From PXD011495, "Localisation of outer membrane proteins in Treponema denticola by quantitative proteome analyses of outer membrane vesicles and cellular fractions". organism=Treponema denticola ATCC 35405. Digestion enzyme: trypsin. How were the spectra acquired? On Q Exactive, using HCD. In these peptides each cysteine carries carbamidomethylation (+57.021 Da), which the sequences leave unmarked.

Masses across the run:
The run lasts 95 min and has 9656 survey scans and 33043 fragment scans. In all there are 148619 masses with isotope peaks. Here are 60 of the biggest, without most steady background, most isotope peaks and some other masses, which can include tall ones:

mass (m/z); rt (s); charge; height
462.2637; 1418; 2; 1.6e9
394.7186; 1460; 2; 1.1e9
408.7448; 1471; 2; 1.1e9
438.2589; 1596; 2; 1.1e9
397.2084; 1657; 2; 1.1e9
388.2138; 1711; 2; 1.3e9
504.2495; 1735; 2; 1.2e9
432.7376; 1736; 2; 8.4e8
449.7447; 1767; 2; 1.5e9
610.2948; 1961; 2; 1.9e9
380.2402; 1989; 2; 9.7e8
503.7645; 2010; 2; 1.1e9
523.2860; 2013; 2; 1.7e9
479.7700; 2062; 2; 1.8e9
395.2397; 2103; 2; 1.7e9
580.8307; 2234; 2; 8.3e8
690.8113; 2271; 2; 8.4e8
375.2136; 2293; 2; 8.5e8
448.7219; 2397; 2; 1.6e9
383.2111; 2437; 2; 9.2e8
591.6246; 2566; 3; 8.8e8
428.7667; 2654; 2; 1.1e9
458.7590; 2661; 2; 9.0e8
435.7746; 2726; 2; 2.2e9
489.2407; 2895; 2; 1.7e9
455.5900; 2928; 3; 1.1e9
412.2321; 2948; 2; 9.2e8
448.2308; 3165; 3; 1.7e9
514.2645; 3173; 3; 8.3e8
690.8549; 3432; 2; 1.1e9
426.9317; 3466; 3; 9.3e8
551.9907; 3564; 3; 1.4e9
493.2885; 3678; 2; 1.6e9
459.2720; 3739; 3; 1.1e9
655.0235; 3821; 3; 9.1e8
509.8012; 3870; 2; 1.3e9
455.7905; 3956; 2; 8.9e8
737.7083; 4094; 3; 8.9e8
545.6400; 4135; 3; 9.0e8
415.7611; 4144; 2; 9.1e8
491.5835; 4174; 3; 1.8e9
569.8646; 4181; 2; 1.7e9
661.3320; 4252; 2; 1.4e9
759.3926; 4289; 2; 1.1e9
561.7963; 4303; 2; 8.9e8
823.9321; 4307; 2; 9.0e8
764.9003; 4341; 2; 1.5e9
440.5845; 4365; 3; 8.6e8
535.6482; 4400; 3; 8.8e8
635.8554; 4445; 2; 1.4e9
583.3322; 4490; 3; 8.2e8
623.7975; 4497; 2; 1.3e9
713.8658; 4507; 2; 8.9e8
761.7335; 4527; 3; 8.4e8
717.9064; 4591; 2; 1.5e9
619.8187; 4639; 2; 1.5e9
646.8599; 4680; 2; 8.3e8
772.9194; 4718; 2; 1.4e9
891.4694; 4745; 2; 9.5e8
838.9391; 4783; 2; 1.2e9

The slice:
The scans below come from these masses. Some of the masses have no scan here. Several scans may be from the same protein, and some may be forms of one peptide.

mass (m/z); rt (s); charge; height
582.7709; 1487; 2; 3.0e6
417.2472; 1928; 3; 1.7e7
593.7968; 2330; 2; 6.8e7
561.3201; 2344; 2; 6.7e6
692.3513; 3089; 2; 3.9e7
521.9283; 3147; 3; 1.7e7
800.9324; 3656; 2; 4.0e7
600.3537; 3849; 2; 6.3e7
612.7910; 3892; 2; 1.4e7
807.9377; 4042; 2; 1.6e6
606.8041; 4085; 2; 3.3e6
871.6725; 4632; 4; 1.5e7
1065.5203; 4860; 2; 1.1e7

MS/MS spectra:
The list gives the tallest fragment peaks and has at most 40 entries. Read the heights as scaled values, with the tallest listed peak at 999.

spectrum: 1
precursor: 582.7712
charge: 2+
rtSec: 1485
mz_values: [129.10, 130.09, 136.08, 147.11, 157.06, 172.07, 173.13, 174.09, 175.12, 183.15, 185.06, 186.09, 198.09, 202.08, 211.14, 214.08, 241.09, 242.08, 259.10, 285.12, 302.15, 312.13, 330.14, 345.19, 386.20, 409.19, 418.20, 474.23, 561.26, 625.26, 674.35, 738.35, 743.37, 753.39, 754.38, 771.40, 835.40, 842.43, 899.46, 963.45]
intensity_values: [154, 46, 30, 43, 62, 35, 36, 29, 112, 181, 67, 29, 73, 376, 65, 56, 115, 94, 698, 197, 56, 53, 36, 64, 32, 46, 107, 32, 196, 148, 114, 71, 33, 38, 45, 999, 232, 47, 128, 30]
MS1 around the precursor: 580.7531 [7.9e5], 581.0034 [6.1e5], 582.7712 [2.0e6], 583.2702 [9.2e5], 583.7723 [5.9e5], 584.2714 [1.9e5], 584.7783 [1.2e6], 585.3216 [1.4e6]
Explained peaks: 175.12: y(1); 409.19: y(3); 625.26: y(5); 738.35: y(6); 835.40: y(7); 418.20: y(7)(2+); 963.45: y(9); 202.08: b(2); 259.10: b(3); 330.14: b(4); 345.19: y(3)-64; 474.23: y(4)-64; 561.26: y(5)-64; 674.35: y(6)-64; 771.40: y(7)-64; 386.20: y(7)-64(2+); 842.43: y(8)-64; 899.46: y(9)-64; 185.06: b(2)-17; 241.09: b(3)-18; 242.08: b(3)-17; 312.13: b(4)-18; 174.09: a(2); 302.15: a(4); 172.07: int(NG); 183.15: int(PL-28); 211.14: int(PL)
Plausible peptides:
1. SNGAPLSESM[+15.9949]R (99%)

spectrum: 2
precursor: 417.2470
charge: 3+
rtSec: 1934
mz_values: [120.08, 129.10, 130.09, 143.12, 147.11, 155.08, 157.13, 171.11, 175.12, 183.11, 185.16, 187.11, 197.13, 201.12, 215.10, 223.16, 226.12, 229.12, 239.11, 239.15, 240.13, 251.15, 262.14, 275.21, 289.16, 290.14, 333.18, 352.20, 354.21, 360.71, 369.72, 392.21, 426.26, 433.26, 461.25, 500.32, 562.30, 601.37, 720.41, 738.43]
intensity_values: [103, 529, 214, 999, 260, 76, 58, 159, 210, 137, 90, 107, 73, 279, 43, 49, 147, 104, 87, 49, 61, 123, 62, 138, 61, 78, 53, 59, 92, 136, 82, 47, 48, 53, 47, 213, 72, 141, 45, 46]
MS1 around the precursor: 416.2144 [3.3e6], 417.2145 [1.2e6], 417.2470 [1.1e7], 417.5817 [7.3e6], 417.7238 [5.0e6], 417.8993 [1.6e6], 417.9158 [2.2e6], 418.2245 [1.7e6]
Explained peaks: 147.11: y(1); 275.21: y(2); 500.32: y(4); 601.37: y(5); 738.43: y(6); 369.72: y(6)(2+); 426.26: y(7)(2+); 171.11: b(2); 129.10: y(1)-18; 130.09: y(1)-17; 720.41: y(6)-18; 360.71: y(6)-18(2+); 143.12: a(2); 201.12: int(EV-28); 223.16: int(LH-28); 226.12: int(PQ); 229.12: int(EV); 239.11: int(HT); 251.15: int(LH); 352.20: int(LHT); 354.21: int(PQK)
Plausible peptides:
1. GLEVLHTPQKK (99%)

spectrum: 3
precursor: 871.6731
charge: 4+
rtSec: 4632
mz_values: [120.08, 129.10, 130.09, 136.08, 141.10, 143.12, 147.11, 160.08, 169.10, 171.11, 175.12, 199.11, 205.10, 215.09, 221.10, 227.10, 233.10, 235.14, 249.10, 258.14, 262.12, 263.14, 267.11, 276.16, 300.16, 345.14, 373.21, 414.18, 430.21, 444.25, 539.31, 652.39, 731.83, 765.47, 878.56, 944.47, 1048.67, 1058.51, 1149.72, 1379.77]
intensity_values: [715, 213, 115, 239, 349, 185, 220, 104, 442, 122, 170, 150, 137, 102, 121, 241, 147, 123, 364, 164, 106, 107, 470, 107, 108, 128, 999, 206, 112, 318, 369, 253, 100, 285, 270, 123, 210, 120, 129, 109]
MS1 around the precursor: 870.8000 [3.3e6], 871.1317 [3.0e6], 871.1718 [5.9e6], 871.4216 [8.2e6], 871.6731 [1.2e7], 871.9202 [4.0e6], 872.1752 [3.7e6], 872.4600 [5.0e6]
Explained peaks: 147.11: y(1); 276.16: y(2); 373.21: y(3); 444.25: y(4); 944.47: y(9); 1058.51: y(10); 267.11: b(2); 414.18: b(3); 731.83: b(12)(2+); 129.10: y(1)-18; 130.09: y(1)-17; 258.14: y(2)-18; 249.10: b(2)-18; 141.10: int(PA-28); 143.12: int(LG-28); 169.10: int(PA); 171.11: int(LG); 199.11: int(EP-28); 227.10: int(EP); 262.12: int(FN); 300.16: int(GLE); 345.14: int(TQD); 430.21: int(PAFN); 120.08: immonium F
Plausible peptides:
1. EHFSDKFNLTQDFSLGLEPAFNSNGELAPEK isolated at M+2 (90%)

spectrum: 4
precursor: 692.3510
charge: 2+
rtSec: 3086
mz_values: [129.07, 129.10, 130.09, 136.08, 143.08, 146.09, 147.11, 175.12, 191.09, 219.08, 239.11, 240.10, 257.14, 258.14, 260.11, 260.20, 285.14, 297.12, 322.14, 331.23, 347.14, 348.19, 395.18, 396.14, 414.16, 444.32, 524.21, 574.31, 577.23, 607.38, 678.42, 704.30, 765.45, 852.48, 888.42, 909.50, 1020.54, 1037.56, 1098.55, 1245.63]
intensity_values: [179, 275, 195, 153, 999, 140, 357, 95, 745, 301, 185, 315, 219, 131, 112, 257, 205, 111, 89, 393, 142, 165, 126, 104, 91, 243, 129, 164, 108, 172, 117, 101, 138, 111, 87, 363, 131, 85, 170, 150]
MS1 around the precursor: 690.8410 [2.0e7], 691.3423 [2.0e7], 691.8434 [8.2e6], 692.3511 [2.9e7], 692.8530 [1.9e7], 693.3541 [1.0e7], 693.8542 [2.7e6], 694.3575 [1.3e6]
Explained peaks: 147.11: y(1); 260.20: y(2); 331.23: y(3); 444.32: y(4); 607.38: y(5); 678.42: y(6); 765.45: y(7); 852.48: y(8); 909.50: y(9); 1037.56: y(10); 219.08: b(2); 347.14: b(3); 129.10: y(1)-18; 130.09: y(1)-17; 1020.54: y(10)-17; 574.31: y(11)-18(2+); 191.09: a(2); 260.11: int(MQ); 322.14: int(SAY); 348.19: int(AYL); 136.08: immonium Y
Plausible peptides:
1. SMQQGSSAYLALK (99%)

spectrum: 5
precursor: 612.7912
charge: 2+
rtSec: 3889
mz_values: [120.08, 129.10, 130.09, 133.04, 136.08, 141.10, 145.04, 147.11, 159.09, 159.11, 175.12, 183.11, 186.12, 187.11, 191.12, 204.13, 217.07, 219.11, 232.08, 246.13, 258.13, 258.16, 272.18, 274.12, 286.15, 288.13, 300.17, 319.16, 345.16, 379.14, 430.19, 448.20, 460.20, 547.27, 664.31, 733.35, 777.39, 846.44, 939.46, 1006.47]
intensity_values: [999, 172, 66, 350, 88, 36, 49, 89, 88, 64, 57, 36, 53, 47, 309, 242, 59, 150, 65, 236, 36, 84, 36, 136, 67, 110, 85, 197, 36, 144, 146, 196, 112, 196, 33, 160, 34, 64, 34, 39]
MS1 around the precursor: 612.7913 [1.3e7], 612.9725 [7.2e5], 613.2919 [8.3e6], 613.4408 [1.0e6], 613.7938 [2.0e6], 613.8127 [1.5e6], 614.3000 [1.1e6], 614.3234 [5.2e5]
Explained peaks: 147.11: y(1); 204.13: y(2); 319.16: y(3); 448.20: y(4); 547.27: y(5); 733.35: y(6); 846.44: y(7); 1006.47: y(8); 219.11: b(2); 379.14: b(3); 129.10: y(1)-18; 130.09: y(1)-17; 186.12: y(2)-18; 187.11: y(2)-17; 430.19: y(4)-18; 191.12: a(2); 232.08: int(AC); 246.13: int(CL-28); 258.16: int(WV-28); 272.18: int(LW-28); 274.12: int(CL); 286.15: int(WV); 300.17: int(LW); 345.16: int(ACL); 460.20: int(CLW); 120.08: immonium F; 133.04: immonium C(cam); 159.09: immonium W
Plausible peptides:
1. FACLWVEDGK (99%)

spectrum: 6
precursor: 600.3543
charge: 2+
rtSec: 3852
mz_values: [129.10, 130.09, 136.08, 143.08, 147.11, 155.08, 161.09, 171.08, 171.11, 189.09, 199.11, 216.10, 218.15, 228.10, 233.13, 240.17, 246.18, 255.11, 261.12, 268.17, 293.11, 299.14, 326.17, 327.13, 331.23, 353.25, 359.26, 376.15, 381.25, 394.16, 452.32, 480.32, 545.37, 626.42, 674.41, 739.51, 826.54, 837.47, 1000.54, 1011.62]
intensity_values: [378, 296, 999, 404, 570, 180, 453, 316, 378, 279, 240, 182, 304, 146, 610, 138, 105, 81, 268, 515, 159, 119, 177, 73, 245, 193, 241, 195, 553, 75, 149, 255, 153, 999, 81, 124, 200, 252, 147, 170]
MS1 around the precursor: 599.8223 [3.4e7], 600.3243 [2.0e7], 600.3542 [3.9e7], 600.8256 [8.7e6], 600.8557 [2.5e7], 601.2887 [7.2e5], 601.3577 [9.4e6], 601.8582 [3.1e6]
Explained peaks: 147.11: y(1); 246.18: y(2); 359.26: y(3); 626.42: y(6); 739.51: y(7); 826.54: y(8); 1011.62: y(11); 189.09: b(2); 129.10: y(1)-18; 130.09: y(1)-17; 171.08: b(2)-18; 228.10: b(3)-18; 161.09: a(2); 216.10: int(TGG); 268.17: int(LPG); 381.25: int(LPGI); 480.32: int(PGILV)
Plausible peptides:
1. STGGASLPGILVK (99%)
Likely also present: TPYYETLLAK, 2+, precursor 599.82. Ions: 199.11: b(2); 218.15: y(2); 331.23: y(3); 545.37: y(5); 674.41: y(6); 837.47: y(7); 1000.54: y(8)

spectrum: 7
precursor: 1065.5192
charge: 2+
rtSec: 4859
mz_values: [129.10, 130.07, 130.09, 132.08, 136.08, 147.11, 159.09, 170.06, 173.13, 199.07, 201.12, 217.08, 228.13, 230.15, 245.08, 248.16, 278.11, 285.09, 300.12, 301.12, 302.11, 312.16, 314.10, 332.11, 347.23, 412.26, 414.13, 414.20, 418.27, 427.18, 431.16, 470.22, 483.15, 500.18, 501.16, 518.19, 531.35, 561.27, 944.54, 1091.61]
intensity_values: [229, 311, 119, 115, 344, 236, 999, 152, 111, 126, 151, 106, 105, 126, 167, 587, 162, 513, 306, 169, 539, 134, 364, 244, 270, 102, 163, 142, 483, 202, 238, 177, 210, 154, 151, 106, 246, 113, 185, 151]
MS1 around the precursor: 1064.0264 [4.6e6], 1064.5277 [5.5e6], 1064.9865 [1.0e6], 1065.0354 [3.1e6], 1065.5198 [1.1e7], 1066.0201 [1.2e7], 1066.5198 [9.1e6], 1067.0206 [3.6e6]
Explained peaks: 147.11: y(1); 248.16: y(2); 347.23: y(3); 418.27: y(4); 531.35: y(5); 944.54: y(9); 1091.61: y(10); 302.11: b(2); 431.16: b(3); 518.19: b(4); 129.10: y(1)-18; 130.09: y(1)-17; 230.15: y(2)-18; 500.18: b(4)-18; 173.13: int(SL-28); 199.07: int(ES-18); 201.12: int(SL); 217.08: int(ES); 228.13: int(NL); 245.08: int(DE); 278.11: int(YN); 301.12: int(GEN); 314.10: int(DES-18); 332.11: int(DES); 412.26: int(NLLA); 414.20: int(GENL); 136.08: immonium Y; 159.09: immonium W
Plausible peptides:
1. WDESLYNMFGENLLAVTK (99%)

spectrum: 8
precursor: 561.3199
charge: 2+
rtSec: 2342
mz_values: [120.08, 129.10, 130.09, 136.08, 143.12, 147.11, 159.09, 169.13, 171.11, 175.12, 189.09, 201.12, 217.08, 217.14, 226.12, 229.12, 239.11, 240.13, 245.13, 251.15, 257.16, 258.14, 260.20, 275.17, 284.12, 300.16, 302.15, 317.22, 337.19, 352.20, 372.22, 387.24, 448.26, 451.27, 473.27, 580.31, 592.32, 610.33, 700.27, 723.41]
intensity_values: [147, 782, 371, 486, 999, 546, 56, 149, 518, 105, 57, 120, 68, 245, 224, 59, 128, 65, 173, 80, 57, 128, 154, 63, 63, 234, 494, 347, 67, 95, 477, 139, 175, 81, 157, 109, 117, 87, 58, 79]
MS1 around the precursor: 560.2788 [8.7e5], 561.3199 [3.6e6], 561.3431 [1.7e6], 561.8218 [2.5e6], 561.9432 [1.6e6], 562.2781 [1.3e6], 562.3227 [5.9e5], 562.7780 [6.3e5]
Compared with scan 2, this peptide measures about 128.09 Da lighter. The peaks in common include scan 2's b(2) and y(1). Shifted by that mass: scan 2's y(4) to 372.22 (y(3) here), y(5) to 473.27 (y(4) here), y(6) to 610.33 (y(5) here).
Explained peaks: 147.11: y(1); 275.17: y(2); 372.22: y(3); 473.27: y(4); 610.33: y(5); 723.41: y(6); 171.11: b(2); 300.16: b(3); 129.10: y(1)-18; 130.09: y(1)-17; 257.16: y(2)-18; 258.14: y(2)-17; 592.32: y(5)-18; 143.12: a(2); 201.12: int(EV-28); 226.12: int(PQ); 229.12: int(EV); 239.11: int(HT); 251.15: int(LH); 352.20: int(LHT); 451.27: int(VLHT)
Plausible peptides:
1. GLEVLHTPQK (99%)

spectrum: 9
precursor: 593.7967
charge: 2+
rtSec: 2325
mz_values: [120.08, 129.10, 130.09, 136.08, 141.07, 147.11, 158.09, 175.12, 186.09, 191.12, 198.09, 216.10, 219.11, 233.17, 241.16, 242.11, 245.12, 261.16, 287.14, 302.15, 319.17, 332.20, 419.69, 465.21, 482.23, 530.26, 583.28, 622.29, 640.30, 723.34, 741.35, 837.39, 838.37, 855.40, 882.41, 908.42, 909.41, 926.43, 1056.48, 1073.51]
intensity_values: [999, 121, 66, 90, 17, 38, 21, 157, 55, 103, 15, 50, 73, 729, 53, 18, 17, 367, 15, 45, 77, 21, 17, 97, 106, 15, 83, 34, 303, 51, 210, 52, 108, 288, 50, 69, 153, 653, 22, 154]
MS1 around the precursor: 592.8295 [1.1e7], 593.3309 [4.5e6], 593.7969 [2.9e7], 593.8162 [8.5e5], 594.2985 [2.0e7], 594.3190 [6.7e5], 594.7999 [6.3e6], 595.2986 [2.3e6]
Explained peaks: 175.12: y(1); 319.17: y(3); 482.23: y(4); 583.28: y(5); 640.30: y(6); 741.35: y(7); 855.40: y(8); 926.43: y(9); 1073.51: y(10); 261.16: b(2); 332.20: b(3); 158.09: y(1)-17; 245.12: y(2)-17; 302.15: y(3)-17; 465.21: y(4)-17; 622.29: y(6)-18; 723.34: y(7)-18; 837.39: y(8)-18; 838.37: y(8)-17; 419.69: y(8)-17(2+); 909.41: y(9)-17; 1056.48: y(10)-17; 530.26: b(5)-17; 233.17: a(2); 186.09: int(AN); 191.12: int(FA-28); 198.09: int(NT-18); 216.10: int(NT); 219.11: int(FA); 287.14: int(ANT); 120.08: immonium F; 136.08: immonium Y
Plausible peptides:
1. IFANTGTYGSR (99%)

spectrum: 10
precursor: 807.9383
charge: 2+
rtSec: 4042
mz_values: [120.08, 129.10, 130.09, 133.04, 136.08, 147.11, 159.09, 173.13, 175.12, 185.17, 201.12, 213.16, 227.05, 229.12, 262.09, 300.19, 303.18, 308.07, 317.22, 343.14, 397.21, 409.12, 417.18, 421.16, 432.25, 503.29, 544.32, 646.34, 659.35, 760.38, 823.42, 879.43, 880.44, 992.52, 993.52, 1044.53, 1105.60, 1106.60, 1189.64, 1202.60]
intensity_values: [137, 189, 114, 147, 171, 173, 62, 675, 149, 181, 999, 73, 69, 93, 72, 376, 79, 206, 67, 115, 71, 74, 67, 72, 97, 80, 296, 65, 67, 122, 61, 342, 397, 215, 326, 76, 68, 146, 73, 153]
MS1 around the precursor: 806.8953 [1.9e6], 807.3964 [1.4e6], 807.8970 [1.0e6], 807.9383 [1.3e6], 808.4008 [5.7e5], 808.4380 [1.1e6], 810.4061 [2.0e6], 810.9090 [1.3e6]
Explained peaks: 147.11: y(1); 317.22: y(3); 432.25: y(4); 503.29: y(5); 646.34: y(6); 760.38: y(7); 1044.53: y(10); 1202.60: y(12); 201.12: b(2); 300.19: b(3); 129.10: y(1)-18; 130.09: y(1)-17; 173.13: a(2); 185.17: int(IV-28); 213.16: int(IV)
Plausible peptides:
1. SIVIGTGNLNE[+14.0157]ADAVK (90%)

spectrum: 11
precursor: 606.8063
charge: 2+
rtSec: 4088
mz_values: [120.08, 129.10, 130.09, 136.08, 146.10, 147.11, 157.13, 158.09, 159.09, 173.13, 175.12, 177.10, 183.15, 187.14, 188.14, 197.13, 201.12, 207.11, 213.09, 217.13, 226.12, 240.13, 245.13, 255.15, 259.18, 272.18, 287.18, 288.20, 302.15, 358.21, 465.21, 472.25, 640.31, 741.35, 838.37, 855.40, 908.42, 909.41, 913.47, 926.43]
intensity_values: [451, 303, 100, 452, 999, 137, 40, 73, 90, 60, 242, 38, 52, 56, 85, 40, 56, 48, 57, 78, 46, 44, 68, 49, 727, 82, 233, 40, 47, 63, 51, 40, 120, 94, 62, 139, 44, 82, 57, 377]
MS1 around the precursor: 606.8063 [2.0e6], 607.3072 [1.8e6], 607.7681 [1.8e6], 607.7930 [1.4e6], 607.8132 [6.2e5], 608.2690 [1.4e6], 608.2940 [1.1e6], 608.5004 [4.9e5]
Relative to scan 9, this peptide measures about 26.02 Da heavier. The peaks in common include that scan's y(1), y(6), y(7), y(8) and y(9). Shifted by that mass: scan 9's b(2) to 287.18, b(3) to 358.21.
Explained peaks: 175.12: y(1); 640.31: y(6); 741.35: y(7); 855.40: y(8); 926.43: y(9); 287.18: b(2); 358.21: b(3); 472.25: b(4); 158.09: y(1)-17; 245.13: y(2)-17; 302.15: y(3)-17; 465.21: y(4)-17; 838.37: y(8)-17; 908.42: y(9)-18; 909.41: y(9)-17; 259.18: a(2); 120.08: immonium F; 136.08: immonium Y
Plausible peptides:
1. [+26.0157]-IFANTGTYGSR (80%)
2. something else (20%)

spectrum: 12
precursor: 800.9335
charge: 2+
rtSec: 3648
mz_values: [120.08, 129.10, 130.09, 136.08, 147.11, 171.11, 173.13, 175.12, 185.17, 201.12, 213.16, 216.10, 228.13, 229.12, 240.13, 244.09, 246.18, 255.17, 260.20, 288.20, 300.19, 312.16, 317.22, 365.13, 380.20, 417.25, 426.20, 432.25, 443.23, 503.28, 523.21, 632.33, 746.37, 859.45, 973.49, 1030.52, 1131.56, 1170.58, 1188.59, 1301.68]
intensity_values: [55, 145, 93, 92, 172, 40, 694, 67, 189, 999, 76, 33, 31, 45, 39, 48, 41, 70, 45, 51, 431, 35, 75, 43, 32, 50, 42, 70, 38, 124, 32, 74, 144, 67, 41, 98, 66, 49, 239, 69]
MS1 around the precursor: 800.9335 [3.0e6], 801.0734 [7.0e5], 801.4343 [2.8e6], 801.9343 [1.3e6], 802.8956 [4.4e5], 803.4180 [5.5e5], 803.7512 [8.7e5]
Relative to scan 10, this peptide measures about 14.01 Da lighter. The peaks in common include that scan's b(2), b(3), y(1), y(3), y(4) and y(5). Shifted by that mass: scan 10's y(6) to 632.33, y(7) to 746.37, y(10) to 1030.52, y(12) to 1188.59.
Explained peaks: 147.11: y(1); 246.18: y(2); 317.22: y(3); 432.25: y(4); 503.28: y(5); 632.33: y(6); 746.37: y(7); 859.45: y(8); 973.49: y(9); 1030.52: y(10); 1131.56: y(11); 1188.59: y(12); 1301.68: y(13); 201.12: b(2); 300.19: b(3); 129.10: y(1)-18; 130.09: y(1)-17; 1170.58: y(12)-18; 173.13: a(2); 171.11: int(IG); 185.17: int(IV-28); 213.16: int(IV); 216.10: int(GTG); 228.13: int(NL); 244.09: int(NE)
Plausible peptides:
1. SIVIGTGNLNEADAVK (99%)

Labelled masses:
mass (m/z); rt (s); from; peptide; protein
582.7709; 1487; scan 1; SNGAPLSESM[+15.9949]R; Metalloprotease TldD/E C-terminal domain-containing protein (Q73JL3)
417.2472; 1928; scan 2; GLEVLHTPQKK; Metalloprotease TldD/E C-terminal domain-containing protein (Q73JL3)
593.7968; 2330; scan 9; IFANTGTYGSR; Metalloprotease TldD/E C-terminal domain-containing protein (Q73JL3)
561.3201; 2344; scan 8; GLEVLHTPQK; Metalloprotease TldD/E C-terminal domain-containing protein (Q73JL3)
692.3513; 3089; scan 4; SMQQGSSAYLALK; Metalloprotease TldD/E C-terminal domain-containing protein (Q73JL3)
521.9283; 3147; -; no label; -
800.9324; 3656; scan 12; SIVIGTGNLNEADAVK; Metalloprotease TldD/E C-terminal domain-containing protein (Q73JL3)
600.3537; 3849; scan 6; STGGASLPGILVK; Metalloprotease TldD/E C-terminal domain-containing protein (Q73JL3)
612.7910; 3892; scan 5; FACLWVEDGK; Metalloprotease TldD/E C-terminal domain-containing protein (Q73JL3)
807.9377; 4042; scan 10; SIVIGTGNLNE[+14.0157]ADAVK; Metalloprotease TldD/E C-terminal domain-containing protein (Q73JL3)
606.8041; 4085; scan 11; [+26.0157]-IFANTGTYGSR (uncertain); Metalloprotease TldD/E C-terminal domain-containing protein (Q73JL3), if the peptide is right
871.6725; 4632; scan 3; EHFSDKFNLTQDFSLGLEPAFNSNGELAPEK isolated at M+2; Metalloprotease TldD/E C-terminal domain-containing protein (Q73JL3)
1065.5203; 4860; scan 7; WDESLYNMFGENLLAVTK; Metalloprotease TldD/E C-terminal domain-containing protein (Q73JL3)

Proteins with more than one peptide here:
- Scans 1, 2, 3, 4, 5, 6, 7, 8, 9, 10 and 12: 10 peptides of Metalloprotease TldD/E C-terminal domain-containing protein (TDE_2405, Q73JL3). These scans cover residues 206-216, 247-259, 263-293, 319-345, 375-384, 394-411 and 415-438 of its 444 residues. Scan 11 may belong here too.